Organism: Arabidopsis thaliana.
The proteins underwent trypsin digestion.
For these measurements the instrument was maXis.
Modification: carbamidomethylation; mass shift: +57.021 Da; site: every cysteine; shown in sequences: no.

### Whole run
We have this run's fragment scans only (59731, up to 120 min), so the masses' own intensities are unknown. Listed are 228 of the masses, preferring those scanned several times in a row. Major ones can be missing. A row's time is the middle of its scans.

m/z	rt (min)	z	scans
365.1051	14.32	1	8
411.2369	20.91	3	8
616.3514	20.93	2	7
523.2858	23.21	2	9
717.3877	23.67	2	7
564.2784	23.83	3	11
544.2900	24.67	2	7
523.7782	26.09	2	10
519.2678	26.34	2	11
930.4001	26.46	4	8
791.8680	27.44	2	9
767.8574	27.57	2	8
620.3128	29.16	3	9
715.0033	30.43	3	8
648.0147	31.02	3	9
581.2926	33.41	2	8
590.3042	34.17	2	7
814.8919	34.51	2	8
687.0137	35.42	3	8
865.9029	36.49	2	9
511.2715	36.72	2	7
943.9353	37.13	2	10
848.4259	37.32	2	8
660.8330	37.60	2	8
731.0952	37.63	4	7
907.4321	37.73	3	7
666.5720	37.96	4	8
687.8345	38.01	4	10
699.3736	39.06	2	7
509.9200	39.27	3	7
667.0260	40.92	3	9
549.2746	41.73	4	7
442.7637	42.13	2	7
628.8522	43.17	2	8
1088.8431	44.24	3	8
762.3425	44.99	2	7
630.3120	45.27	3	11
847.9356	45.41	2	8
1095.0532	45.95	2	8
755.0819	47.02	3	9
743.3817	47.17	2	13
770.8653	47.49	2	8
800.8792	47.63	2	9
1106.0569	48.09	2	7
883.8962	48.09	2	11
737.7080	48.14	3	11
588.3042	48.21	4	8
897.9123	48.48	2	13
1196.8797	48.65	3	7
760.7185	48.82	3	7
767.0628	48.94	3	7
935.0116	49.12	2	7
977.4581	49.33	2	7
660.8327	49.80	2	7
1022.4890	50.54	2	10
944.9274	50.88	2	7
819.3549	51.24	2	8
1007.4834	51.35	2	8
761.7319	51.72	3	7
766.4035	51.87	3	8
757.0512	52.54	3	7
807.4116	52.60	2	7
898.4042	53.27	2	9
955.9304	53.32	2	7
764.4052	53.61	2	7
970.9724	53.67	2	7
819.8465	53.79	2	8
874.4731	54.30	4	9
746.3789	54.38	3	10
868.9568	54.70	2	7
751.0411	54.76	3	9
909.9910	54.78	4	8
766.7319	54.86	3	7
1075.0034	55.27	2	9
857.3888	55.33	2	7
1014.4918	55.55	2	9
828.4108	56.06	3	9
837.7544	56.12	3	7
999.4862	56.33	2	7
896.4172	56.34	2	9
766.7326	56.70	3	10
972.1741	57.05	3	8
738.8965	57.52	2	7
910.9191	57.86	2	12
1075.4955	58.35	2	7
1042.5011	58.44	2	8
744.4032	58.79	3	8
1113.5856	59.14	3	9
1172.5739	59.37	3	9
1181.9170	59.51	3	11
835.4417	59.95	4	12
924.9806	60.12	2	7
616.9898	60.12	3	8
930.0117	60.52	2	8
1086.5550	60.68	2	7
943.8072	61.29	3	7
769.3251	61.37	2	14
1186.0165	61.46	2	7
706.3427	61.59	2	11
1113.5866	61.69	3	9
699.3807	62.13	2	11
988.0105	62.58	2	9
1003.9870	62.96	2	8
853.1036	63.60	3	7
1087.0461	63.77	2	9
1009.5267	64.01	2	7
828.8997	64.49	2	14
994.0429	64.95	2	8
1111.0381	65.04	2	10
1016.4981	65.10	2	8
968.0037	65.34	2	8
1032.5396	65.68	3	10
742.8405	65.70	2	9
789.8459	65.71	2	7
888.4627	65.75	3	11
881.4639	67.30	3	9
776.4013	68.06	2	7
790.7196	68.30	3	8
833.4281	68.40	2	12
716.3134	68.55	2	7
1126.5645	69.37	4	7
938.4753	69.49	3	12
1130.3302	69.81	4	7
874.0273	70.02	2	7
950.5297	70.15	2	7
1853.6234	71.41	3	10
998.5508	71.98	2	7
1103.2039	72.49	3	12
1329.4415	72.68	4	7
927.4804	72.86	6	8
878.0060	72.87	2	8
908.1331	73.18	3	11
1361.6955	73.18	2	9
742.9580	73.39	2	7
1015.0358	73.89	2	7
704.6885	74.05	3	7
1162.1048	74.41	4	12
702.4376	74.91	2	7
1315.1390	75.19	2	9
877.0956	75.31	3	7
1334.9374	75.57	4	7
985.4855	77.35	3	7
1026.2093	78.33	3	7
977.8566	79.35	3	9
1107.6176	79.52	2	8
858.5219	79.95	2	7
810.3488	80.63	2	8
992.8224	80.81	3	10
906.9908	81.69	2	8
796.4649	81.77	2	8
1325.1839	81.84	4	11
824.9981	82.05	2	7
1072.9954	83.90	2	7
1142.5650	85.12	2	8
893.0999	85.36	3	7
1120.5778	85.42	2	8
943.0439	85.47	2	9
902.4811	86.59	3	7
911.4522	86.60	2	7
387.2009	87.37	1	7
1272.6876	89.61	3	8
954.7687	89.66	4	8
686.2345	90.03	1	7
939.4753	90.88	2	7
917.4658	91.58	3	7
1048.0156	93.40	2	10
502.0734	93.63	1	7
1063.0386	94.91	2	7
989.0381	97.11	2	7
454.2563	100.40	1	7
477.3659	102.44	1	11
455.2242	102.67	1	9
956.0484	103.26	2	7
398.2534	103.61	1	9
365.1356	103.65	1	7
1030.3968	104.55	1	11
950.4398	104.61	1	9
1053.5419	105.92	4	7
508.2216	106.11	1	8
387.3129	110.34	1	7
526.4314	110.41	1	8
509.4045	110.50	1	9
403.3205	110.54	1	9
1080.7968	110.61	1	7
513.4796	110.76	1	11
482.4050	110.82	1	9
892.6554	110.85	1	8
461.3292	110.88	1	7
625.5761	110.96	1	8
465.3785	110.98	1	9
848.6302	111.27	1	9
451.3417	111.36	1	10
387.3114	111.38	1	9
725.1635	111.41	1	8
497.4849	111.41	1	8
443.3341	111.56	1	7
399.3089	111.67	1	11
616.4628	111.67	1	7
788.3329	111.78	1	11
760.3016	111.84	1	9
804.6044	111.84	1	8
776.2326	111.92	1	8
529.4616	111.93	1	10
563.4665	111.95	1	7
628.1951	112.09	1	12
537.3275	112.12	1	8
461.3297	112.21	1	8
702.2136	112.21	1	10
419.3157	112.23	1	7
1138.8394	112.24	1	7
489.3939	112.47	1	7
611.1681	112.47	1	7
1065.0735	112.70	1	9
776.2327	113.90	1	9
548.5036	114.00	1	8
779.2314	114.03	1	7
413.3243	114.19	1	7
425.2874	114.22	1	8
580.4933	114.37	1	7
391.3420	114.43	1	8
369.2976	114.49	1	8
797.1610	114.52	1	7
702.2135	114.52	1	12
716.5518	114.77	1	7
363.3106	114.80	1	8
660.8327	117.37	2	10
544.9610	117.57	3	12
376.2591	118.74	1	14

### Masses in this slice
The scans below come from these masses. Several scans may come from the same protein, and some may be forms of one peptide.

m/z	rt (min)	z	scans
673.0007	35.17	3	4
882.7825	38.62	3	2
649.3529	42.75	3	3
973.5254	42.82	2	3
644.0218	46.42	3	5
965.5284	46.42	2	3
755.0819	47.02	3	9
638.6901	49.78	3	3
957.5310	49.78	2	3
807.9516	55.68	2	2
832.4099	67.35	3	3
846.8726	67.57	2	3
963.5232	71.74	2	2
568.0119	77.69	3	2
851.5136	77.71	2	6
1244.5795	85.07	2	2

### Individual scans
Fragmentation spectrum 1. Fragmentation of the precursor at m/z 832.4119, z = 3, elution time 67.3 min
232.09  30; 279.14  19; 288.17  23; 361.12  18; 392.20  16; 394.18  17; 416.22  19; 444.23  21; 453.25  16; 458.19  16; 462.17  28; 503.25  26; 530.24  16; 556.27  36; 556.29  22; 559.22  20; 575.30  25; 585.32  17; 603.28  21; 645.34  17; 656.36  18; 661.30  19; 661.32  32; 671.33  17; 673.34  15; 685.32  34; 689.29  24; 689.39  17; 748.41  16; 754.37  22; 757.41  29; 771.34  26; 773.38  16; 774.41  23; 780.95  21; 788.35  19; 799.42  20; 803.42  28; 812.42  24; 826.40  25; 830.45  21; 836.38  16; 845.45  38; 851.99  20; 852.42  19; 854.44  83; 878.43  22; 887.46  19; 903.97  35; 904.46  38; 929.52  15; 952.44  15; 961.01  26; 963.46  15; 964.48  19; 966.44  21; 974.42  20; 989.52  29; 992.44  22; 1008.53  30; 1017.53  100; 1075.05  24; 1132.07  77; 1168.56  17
Plausible peptides:
#1 TMNDGGIVPDLTTYSHLVETFGK | good, 90%
Source protein: Pentatricopeptide repeat-containing protein At1g74850, chloroplastic (PTAC2, Q9S7Q2)
Peak labels:
ion	m/z
y9	1017.53
y13²⁺	748.41
y15²⁺ +PD	854.44
y16²⁺ +V	903.97
y20²⁺	1075.05
y21²⁺ +N	1132.07
b4	462.17
b7 +GGI	689.29
y19-H2O²⁺	1008.53
b8-NH3	771.34
a7	661.30
parent-H2O³⁺	826.40
MND internal	361.12

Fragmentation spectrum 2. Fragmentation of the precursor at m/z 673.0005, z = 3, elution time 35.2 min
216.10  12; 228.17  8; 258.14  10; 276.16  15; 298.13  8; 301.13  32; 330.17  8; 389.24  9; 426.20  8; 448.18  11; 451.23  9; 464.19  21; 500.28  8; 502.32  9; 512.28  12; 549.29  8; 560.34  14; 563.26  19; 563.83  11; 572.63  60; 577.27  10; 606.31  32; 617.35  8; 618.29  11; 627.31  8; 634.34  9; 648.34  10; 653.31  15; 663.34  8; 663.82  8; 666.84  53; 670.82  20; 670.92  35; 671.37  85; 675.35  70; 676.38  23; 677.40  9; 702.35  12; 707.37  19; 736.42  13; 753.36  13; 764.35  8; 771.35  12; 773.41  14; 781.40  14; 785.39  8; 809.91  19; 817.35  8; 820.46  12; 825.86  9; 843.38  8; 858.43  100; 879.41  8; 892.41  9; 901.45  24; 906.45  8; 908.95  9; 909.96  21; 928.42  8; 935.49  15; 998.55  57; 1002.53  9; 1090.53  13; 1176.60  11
Plausible peptides:
#1 AETPGSGAGISSEHYAILEK | firm, 99%
Source protein: ASI1-immunoprecipitated protein 3 (AIPP3, Q8RXT5)
Peak labels:
ion	m/z
y2 +EK	276.16
y3 +L	389.24
y4 +I	502.32
y6 +YA	736.42
y8 +EH	1002.53
y10 +SS	1176.60
y15²⁺	781.40
y16²⁺ +G	809.91
y17²⁺ +P	858.43
y17³⁺	572.63
y18²⁺ +T	908.95
y18³⁺	606.31
y2-H2O	258.14

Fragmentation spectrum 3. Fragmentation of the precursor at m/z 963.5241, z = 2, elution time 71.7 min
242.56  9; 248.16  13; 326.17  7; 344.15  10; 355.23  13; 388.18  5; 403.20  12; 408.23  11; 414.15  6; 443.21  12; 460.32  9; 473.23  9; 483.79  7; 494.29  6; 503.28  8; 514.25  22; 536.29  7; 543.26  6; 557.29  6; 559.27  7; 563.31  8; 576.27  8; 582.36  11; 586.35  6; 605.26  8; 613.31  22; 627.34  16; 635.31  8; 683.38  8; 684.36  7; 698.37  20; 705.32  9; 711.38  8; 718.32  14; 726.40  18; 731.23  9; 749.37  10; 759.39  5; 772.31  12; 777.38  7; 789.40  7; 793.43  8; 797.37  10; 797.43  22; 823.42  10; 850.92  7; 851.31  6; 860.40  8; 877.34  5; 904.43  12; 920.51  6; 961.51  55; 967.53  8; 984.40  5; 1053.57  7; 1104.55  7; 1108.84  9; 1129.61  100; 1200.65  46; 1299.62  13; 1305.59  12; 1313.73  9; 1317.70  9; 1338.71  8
Plausible peptides:
#1 AVIDDVLAPLNLEDISTK | good, 90%
Source protein: MA3 DOMAIN-CONTAINING TRANSLATION REGULATORY FACTOR 1 (MRF1, Q94BR1)
Peak labels:
ion	m/z
y2 +TK	248.16
y5 +DIS	563.31
y10	1129.61
y11 +A	1200.65
y12 +L	1313.73
b5	514.25
b6 +V	613.31
b7 +L	726.40
b8 +A	797.43
VIDD internal	443.21

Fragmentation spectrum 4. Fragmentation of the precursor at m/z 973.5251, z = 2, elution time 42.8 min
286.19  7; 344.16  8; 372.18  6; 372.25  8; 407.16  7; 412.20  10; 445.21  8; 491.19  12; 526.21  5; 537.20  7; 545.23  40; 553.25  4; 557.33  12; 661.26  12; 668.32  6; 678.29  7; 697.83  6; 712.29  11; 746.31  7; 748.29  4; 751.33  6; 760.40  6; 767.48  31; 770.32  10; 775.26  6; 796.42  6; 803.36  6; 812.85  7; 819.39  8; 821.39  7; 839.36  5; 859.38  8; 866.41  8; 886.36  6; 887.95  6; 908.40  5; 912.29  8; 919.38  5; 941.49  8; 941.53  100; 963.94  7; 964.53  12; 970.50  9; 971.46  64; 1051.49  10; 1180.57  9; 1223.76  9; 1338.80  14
Plausible peptides:
#1 M(+15.99)M(+15.99)LTVDQSLKPISVPVR | good, 90%
Source protein: 26S proteasome non-ATPase regulatory subunit 2 homolog B (RPN1B, Q6XJG8)
Peak labels:
ion	m/z
y5	557.33
y7 +PI	767.48
y11	1223.76
y12 +D	1338.80
b9	1051.49
b3-CH4SO	344.16
b4-H2O	491.19
parent-CH4SO²⁺	941.53
parent-H2O²⁺	964.53

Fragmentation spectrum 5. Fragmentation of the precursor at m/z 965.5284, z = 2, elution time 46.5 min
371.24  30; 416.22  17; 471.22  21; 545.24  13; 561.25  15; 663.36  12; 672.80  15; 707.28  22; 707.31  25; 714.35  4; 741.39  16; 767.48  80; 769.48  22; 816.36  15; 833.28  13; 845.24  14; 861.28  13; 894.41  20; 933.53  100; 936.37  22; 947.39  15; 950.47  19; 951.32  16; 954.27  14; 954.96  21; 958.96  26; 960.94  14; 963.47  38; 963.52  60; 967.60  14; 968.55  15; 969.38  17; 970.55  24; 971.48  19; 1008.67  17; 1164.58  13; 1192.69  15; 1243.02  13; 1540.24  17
Plausible peptides:
#1 M(+15.99)MLTVDQSLKPISVPVR | tentative, 50%
#2 MM(+15.99)LTVDQSLKPISVPVR | tentative, 40%
Source protein: 26S proteasome non-ATPase regulatory subunit 2 homolog B (RPN1B, Q6XJG8)
Peak labels under the best match:
ion	m/z
y3 +PVR	371.24
y7	767.48
y9 +LK	1008.67
b6	707.31
b9-CH4SO	971.48
parent-CH4SO²⁺	933.53

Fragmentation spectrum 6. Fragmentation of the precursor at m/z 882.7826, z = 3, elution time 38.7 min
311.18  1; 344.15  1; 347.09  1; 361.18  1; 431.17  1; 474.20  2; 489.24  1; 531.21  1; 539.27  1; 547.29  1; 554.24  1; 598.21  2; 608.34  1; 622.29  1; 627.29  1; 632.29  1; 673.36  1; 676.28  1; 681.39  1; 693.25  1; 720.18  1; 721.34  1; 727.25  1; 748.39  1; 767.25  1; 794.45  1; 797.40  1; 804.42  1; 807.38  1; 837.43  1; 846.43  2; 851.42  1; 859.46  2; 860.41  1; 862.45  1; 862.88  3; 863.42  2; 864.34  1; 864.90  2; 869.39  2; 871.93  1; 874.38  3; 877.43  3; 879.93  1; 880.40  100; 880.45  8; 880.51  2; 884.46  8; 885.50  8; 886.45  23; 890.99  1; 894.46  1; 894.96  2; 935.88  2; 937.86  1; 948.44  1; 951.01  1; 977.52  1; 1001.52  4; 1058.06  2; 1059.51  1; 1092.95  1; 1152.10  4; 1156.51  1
Plausible peptides:
#1 DEVSTLTIVTDKPAQGTEKEDIEK | good, 90%
Source protein: ASI1-immunoprecipitated protein 3 (AIPP3, Q8RXT5)
Peak labels:
ion	m/z
y16²⁺	894.46
y17²⁺ +I	951.01
y18²⁺ +T	1001.52
y19²⁺ +L	1058.06
y21²⁺ +ST	1152.10
b3 +DEV	344.15
b4 +S	431.17
b6-H2O	627.29
y16²⁺ 13C	894.96

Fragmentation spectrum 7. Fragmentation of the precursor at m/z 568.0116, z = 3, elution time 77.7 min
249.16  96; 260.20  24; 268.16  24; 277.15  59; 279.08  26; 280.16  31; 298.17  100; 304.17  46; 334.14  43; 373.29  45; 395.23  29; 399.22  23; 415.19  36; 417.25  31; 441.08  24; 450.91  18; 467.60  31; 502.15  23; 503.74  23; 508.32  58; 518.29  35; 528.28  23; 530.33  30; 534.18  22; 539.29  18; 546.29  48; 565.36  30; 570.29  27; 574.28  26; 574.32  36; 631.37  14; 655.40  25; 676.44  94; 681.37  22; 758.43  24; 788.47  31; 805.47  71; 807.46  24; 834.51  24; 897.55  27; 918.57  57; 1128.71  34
Plausible peptides:
#1 YIPLSPILEGFVILK | good, 90%
Source protein: 26S proteasome non-ATPase regulatory subunit 2 homolog B (RPN1B, Q6XJG8)
Peak labels:
ion	m/z
y2 +LK	260.20
y3 +I	373.29
y6 +GFV	676.44
y7 +E	805.47
y8 +L	918.57
y10 +PI	1128.71
b5	574.32
b8 +PIL	897.55
a2	249.16
GFV internal	304.17
PLSP internal	395.23
GFVI internal	417.25
PLSPI internal	508.32

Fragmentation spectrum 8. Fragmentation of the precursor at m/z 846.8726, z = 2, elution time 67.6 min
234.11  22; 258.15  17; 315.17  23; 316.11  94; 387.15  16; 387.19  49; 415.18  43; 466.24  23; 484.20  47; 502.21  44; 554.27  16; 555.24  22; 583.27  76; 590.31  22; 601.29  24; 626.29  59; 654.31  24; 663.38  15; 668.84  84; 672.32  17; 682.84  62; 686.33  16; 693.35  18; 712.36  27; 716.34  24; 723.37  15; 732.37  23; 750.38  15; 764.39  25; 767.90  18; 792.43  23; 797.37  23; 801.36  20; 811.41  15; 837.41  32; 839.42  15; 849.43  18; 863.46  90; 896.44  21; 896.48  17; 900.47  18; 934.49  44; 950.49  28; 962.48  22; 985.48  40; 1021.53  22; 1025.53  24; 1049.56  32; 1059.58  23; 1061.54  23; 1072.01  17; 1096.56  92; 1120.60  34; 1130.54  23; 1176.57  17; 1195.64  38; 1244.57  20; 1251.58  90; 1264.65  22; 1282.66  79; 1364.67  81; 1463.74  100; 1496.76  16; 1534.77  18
Plausible peptides:
#1 DDAFNSFVADFDTTK | good, 90%
Source protein: non-specific serine/threonine protein kinase (C24_LOCUS9561, A0A5S9X3M0)
Peak labels:
ion	m/z
y7	797.37
y8 +V	896.44
y10 +SF	1130.54
y11 +N	1244.57

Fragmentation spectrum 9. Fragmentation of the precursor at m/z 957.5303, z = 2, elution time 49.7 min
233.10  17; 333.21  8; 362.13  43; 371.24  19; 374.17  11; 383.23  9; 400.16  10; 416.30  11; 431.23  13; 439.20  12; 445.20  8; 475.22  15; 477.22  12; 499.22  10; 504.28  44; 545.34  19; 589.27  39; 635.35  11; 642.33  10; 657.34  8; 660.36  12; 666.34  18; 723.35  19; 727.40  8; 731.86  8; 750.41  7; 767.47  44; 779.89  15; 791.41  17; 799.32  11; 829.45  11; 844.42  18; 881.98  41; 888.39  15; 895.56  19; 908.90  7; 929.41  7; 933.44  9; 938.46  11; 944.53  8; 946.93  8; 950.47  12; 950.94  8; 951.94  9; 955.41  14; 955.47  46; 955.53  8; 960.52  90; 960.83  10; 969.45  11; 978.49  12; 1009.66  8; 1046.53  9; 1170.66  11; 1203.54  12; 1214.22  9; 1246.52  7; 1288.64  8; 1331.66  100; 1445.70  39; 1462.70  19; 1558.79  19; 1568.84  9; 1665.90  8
Plausible peptides:
#1 MMLTVDQSLKPISVPVR | good, 90%
Source protein: 26S proteasome non-ATPase regulatory subunit 2 homolog B (RPN1B, Q6XJG8)
Peak labels:
ion	m/z
y3 +PVR	371.24
y7	767.47
y8 +K	895.56
b4	477.22
b8-H2O	888.39

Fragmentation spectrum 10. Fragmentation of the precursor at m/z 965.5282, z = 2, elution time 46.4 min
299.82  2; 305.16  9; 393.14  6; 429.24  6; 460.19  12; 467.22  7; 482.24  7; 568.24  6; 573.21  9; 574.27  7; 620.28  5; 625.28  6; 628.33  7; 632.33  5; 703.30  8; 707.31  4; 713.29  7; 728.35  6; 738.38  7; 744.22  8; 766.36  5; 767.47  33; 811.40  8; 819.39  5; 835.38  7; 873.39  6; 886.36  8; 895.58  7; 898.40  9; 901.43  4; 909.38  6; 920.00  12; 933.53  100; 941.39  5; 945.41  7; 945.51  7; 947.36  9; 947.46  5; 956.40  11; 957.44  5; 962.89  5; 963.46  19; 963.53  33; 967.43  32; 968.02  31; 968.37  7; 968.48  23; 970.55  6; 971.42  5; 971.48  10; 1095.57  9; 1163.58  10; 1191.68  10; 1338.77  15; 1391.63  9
Plausible peptides:
#1 M(+15.99)MLTVDQSLKPISVPVR | tentative, 55%
#2 MM(+15.99)LTVDQSLKPISVPVR | speculative, 35%
Source protein: 26S proteasome non-ATPase regulatory subunit 2 homolog B (RPN1B, Q6XJG8)
Peak labels under the best match:
ion	m/z
y7	767.47
y8 +K	895.58
y12	1338.77
b6	707.31
b7 +Q	835.38
b10 +SLK	1163.58
b5-H2O	574.27
parent-CH4SO²⁺	933.53

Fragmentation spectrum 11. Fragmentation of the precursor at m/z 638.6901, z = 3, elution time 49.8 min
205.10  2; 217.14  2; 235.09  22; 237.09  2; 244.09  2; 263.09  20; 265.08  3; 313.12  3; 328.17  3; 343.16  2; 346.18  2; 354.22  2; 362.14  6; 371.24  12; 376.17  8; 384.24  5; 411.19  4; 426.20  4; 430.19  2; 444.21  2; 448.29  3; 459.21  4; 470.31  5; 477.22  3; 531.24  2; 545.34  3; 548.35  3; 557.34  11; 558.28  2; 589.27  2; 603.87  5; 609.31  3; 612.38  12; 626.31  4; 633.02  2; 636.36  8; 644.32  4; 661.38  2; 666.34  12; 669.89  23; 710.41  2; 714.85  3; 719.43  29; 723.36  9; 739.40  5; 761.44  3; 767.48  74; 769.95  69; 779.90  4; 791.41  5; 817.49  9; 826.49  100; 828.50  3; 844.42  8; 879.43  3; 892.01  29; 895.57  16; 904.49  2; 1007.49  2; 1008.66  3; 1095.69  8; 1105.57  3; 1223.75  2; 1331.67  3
Same neutral mass as scan 9, at another charge and at about the same time. Recurring here: scan 9's b4, y3, y7 and y8.
Plausible peptides:
#1 MMLTVDQSLKPISVPVR | firm, 99%
Source protein: 26S proteasome non-ATPase regulatory subunit 2 homolog B (RPN1B, Q6XJG8)
Peak labels:
ion	m/z
y3 +PVR	371.24
y4 +V	470.31
y5 +S	557.34
y7 +PI	767.48
y7²⁺	384.24
y8 +K	895.57
y8²⁺	448.29
y9 +L	1008.66
y10 +S	1095.69
y10²⁺	548.35
y11 +Q	1223.75
y11²⁺	612.38
y12²⁺ +D	669.89
y13²⁺ +V	719.43
y14²⁺ +T	769.95
y15²⁺ +L	826.49
y16²⁺ +M	892.01
b2 +MM	263.09
b3 +L	376.17
b4 +T	477.22
y3-NH3	354.22
y11-NH3²⁺	603.87
y12-NH3²⁺	661.38
y13-H2O²⁺	710.41
y14-NH3²⁺	761.44
y15-H2O²⁺	817.49
b4-H2O	459.21
b5-H2O	558.28
a2	235.09
parent-NH3³⁺	633.02
DQ internal	244.09
MLT-H2O internal	328.17
VDQ internal	343.16
MLT internal	346.18
VDQS internal	430.19
TVDQ internal	444.21

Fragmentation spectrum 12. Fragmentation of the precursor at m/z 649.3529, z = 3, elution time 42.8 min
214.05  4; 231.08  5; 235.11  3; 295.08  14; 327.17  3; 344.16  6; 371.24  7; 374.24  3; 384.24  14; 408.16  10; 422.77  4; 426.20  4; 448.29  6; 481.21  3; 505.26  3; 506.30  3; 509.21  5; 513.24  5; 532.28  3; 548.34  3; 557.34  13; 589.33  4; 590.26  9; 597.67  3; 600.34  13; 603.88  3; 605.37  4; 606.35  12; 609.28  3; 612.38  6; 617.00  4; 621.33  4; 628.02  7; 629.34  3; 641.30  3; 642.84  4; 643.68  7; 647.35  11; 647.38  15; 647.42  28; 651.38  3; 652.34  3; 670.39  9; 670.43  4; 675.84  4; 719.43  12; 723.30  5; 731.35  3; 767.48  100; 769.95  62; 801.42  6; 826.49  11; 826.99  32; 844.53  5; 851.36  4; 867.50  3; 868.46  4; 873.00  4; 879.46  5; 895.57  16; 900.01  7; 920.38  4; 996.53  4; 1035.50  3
Relative to scan 11, this peptide measures about 31.99 Da heavier. Recurring here: scan 11's y7²⁺, y8, y8²⁺, y10²⁺, y11²⁺, y13²⁺, y14²⁺ and y15²⁺. Moved by the same mass: that scan's b2 to 295.08, b3 to 408.16, b4 to 509.21.
Plausible peptides:
#1 M(+15.99)M(+15.99)LTVDQSLKPISVPVR | firm, 99%
Source protein: 26S proteasome non-ATPase regulatory subunit 2 homolog B (RPN1B, Q6XJG8)
Peak labels:
ion	m/z
y3 +PVR	371.24
y5 +SV	557.34
y6 +I	670.43
y7 +P	767.48
y7²⁺	384.24
y8 +K	895.57
y8²⁺	448.29
y10²⁺ +SL	548.34
y11²⁺ +Q	612.38
y13²⁺ +VD	719.43
y14²⁺ +T	769.95
y15²⁺ +L	826.49
y16²⁺ +M(+15.99)	900.01
y16³⁺	600.34
b2 +M(+15.99)M(+15.99)	295.08
b3 +L	408.16
b4 +T	509.21
b6 +VD	723.30
b7 +Q	851.36
b2-CH4SO	231.08
b3-CH4SO	344.16
b5-H2O	590.26
b8-H2O	920.38
parent-CH4SO³⁺	628.02
parent-NH3³⁺	643.68

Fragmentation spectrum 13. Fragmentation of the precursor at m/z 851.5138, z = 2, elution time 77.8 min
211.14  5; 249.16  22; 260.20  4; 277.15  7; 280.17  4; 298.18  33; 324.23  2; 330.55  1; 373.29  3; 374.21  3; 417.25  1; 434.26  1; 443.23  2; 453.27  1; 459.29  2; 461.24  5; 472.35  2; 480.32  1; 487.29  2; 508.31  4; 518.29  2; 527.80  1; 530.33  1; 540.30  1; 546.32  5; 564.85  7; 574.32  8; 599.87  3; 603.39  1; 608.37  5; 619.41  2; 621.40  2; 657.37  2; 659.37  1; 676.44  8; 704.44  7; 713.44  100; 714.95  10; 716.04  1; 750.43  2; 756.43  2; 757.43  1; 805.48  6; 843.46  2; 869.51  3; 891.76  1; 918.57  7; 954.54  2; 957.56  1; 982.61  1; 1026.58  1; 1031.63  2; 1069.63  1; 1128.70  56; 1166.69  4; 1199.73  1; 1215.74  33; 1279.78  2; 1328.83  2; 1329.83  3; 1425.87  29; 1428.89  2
Same neutral mass as scan 7, in a different charge state and at about the same time. Recurring here: that scan's b5, y2, y3, y6, y7, y8 and y10.
Plausible peptides:
#1 YIPLSPILEGFVILK | firm, 99%
Source protein: 26S proteasome non-ATPase regulatory subunit 2 homolog B (RPN1B, Q6XJG8)
Peak labels:
ion	m/z
y2 +LK	260.20
y3 +I	373.29
y4 +V	472.35
y5 +F	619.41
y6 +G	676.44
y7 +E	805.48
y8 +L	918.57
y9 +I	1031.63
y10 +P	1128.70
y10²⁺	564.85
y11 +S	1215.74
y11²⁺	608.37
y12 +L	1328.83
y13 +P	1425.87
y13²⁺	713.44
b2 +YI	277.15
b3 +P	374.21
b4 +L	487.29
b5 +S	574.32
b9	1026.58
y13-H2O²⁺	704.44
a2	249.16
a4	459.29
a5	546.32
IP internal	211.14
PLS-H2O internal	280.17
PLS internal	298.18
IPL internal	324.23
GFVI internal	417.25
PILE internal	453.27
PLSPI internal	508.31
PLSPIL internal	621.40
PILEGF internal	657.37
y12 13C	1329.83

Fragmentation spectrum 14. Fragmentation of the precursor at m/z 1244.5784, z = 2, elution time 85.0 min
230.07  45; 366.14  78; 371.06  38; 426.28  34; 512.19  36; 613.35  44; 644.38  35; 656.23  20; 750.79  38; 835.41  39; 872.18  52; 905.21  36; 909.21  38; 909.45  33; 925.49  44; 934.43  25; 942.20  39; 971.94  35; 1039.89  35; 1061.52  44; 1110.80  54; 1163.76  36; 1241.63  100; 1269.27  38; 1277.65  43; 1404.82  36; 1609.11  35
Plausible peptides: no confident match

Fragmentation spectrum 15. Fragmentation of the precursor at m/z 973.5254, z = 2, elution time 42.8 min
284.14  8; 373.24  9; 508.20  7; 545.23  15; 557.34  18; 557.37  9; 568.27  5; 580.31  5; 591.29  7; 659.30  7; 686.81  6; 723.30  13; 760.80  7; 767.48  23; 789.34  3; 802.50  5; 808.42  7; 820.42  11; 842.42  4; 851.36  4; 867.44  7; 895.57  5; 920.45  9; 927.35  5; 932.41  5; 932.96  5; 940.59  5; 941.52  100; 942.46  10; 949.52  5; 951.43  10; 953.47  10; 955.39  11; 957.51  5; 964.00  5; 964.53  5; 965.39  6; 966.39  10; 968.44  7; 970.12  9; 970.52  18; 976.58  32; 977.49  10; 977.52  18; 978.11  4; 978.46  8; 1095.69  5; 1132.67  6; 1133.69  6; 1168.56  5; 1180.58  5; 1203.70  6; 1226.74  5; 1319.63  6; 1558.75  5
The same neutral mass as scan 12, at another charge and at about the same time. The peaks in common include scan 12's b6, b7, y5, y7 and y8.
Plausible peptides:
#1 M(+15.99)M(+15.99)LTVDQSLKPISVPVR | good, 90%
Source protein: 26S proteasome non-ATPase regulatory subunit 2 homolog B (RPN1B, Q6XJG8)
Peak labels:
ion	m/z
y5	557.34
y7 +PI	767.48
y8 +K	895.57
y10 +SL	1095.69
b6	723.30
b7 +Q	851.36
parent-CH4SO²⁺	941.52
parent-H2O²⁺	964.53

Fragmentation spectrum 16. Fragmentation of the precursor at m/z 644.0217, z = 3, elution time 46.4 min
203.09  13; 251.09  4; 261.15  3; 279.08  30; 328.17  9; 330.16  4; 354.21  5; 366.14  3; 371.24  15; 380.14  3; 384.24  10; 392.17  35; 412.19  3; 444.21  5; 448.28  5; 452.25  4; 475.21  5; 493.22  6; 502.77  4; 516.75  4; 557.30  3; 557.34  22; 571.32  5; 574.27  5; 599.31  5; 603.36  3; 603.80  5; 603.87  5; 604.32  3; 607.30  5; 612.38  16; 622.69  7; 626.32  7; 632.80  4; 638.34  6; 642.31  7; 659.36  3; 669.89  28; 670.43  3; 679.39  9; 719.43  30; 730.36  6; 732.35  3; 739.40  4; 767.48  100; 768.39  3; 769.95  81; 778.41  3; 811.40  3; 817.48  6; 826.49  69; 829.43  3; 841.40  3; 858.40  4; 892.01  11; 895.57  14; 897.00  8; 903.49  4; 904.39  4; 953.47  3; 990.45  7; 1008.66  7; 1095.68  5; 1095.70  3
Compared with scan 15, the neutral mass is about 15.99 Da lighter. Shared peaks include scan 15's y5, y7, y8 and y10.
Plausible peptides:
#1 M(+15.99)MLTVDQSLKPISVPVR | good, 90%
#2 MM(+15.99)LTVDQSLKPISVPVR | speculative, 5%
Source protein: 26S proteasome non-ATPase regulatory subunit 2 homolog B (RPN1B, Q6XJG8)
Peak labels under the best match:
ion	m/z
y3 +PVR	371.24
y5 +SV	557.34
y6 +I	670.43
y7 +P	767.48
y7²⁺	384.24
y8 +K	895.57
y9 +L	1008.66
y10 +S	1095.68
y11²⁺ +Q	612.38
y12²⁺ +D	669.89
y13²⁺ +V	719.43
y14²⁺ +T	769.95
y15²⁺ +L	826.49
y16²⁺ +M	892.01
b2 +M(+15.99)M	279.08
b3 +L	392.17
b4 +T	493.22
y3-NH3	354.21
y11-NH3²⁺	603.87
y15-H2O²⁺	817.48
b3-CH4SO	328.17
b4-H2O	475.21
b5-H2O	574.27
b8-H2O	904.39
a2	251.09
parent-CH4SO³⁺	622.69
parent-NH3³⁺	638.34
TVDQ internal	444.21

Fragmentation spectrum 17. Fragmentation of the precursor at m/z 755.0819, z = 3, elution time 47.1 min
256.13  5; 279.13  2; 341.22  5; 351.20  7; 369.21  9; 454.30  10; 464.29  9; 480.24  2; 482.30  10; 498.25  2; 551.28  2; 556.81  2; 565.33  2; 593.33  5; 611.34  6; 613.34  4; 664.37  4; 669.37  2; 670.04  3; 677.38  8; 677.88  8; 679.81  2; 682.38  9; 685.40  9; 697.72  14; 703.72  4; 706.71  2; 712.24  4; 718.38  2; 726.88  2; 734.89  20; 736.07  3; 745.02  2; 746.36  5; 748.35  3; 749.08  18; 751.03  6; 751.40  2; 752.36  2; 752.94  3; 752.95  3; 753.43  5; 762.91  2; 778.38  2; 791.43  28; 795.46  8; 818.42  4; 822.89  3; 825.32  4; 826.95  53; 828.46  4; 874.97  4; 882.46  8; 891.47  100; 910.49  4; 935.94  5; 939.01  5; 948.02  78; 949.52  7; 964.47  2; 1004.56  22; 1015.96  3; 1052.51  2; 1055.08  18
Plausible peptides: unidentified

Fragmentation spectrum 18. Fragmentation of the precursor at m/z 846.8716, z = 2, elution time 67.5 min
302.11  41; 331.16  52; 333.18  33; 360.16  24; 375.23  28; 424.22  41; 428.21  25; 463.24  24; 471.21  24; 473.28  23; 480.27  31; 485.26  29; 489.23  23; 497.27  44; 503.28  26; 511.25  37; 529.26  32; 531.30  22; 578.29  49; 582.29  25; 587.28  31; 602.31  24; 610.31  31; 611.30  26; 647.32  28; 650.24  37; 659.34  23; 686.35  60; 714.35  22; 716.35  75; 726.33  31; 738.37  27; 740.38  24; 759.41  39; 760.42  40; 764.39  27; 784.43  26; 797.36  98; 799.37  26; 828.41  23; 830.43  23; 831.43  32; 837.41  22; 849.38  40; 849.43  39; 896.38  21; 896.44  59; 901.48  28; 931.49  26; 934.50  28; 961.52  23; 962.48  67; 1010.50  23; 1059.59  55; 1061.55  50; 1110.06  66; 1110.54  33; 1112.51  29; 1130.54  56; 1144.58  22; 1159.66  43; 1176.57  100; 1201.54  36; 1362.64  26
The same precursor as scan 8 and at about the same time. Recurring here: scan 8's y7, y8 and y10.
Plausible peptides:
#1 DDAFNSFVADFDTTK | good, 90%
Source protein: non-specific serine/threonine protein kinase (C24_LOCUS9561, A0A5S9X3M0)
Peak labels:
ion	m/z
y5	611.30
y6 +D	726.33
y7 +A	797.36
y8 +V	896.44
y10 +SF	1130.54
b6	650.24
b8 +FV	896.38
y10-H2O	1112.51

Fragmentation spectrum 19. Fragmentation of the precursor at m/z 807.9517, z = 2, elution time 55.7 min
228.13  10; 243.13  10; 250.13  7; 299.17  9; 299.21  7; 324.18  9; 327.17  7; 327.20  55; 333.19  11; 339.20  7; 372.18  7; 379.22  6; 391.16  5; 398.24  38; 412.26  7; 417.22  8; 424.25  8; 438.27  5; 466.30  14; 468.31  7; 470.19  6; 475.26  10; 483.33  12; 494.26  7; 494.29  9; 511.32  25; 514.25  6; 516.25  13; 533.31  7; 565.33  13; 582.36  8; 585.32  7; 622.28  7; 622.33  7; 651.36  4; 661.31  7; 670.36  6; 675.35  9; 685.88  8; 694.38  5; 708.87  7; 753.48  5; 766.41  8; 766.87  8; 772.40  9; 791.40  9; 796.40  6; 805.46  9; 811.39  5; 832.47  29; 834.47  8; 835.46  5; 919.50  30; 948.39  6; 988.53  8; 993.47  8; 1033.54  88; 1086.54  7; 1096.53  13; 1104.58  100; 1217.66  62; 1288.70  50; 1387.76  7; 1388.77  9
Plausible peptides:
#1 NLVALANSPIFAAGTR | firm, 99%
Source protein: Pentatricopeptide repeat-containing protein At1g74850, chloroplastic (PTAC2, Q9S7Q2)
Peak labels:
ion	m/z
y3 +GTR	333.19
y5 +AA	475.26
y6 +F	622.33
y8 +PI	832.47
y9 +S	919.50
y10 +N	1033.54
y11 +A	1104.58
y12 +L	1217.66
y13 +A	1288.70
y14 +V	1387.76
y14²⁺	694.38
b2 +NL	228.13
b3 +V	327.20
b4 +A	398.24
b5 +L	511.32
b6 +A	582.36
y14-NH3²⁺	685.88
b5-NH3	494.29
b6-NH3	565.33
b8-NH3	766.41
a3	299.21
a5	483.33
LAN internal	299.17
y14 13C	1388.77

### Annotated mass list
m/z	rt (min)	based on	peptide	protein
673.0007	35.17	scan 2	AETPGSGAGISSEHYAILEK	AIPP3
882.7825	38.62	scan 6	DEVSTLTIVTDKPAQGTEKEDIEK	AIPP3
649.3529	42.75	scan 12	M(+15.99)M(+15.99)LTVDQSLKPISVPVR	RPN1B
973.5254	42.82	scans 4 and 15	M(+15.99)M(+15.99)LTVDQSLKPISVPVR	RPN1B
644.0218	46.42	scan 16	M(+15.99)MLTVDQSLKPISVPVR (site uncertain)	RPN1B
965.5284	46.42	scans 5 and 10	M(+15.99)MLTVDQSLKPISVPVR (site uncertain)	RPN1B
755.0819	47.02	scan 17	unknown	-
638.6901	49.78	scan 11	MMLTVDQSLKPISVPVR	RPN1B
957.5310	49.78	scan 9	MMLTVDQSLKPISVPVR	RPN1B
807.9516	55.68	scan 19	NLVALANSPIFAAGTR	PTAC2
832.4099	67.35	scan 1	TMNDGGIVPDLTTYSHLVETFGK	PTAC2
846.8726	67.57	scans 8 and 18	DDAFNSFVADFDTTK	non-specific serine/threonine protein kinase (A0A5S9X3M0)
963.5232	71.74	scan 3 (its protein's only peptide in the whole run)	AVIDDVLAPLNLEDISTK	MRF1 (rests on one peptide)
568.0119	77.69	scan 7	YIPLSPILEGFVILK	RPN1B
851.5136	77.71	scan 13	YIPLSPILEGFVILK	RPN1B
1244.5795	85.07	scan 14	unknown	-

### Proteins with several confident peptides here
- Scans 1 and 19: 2 peptides of Pentatricopeptide repeat-containing protein At1g74850, chloroplastic (PTAC2, Q9S7Q2). These scans cover residues 272-294 and 818-833 of its 862 residues.
- Scans 2 and 6: 2 peptides of ASI1-immunoprecipitated protein 3 (AIPP3, Q8RXT5). These scans cover residues 316-335 and 530-553 of its 587 residues.
- Scans 4, 5, 7, 9, 10, 11, 12, 13, 15 and 16: 2 peptides of 26S proteasome non-ATPase regulatory subunit 2 homolog B (RPN1B, Q6XJG8). These scans cover residues 811-827 and 869-883 of its 891 residues.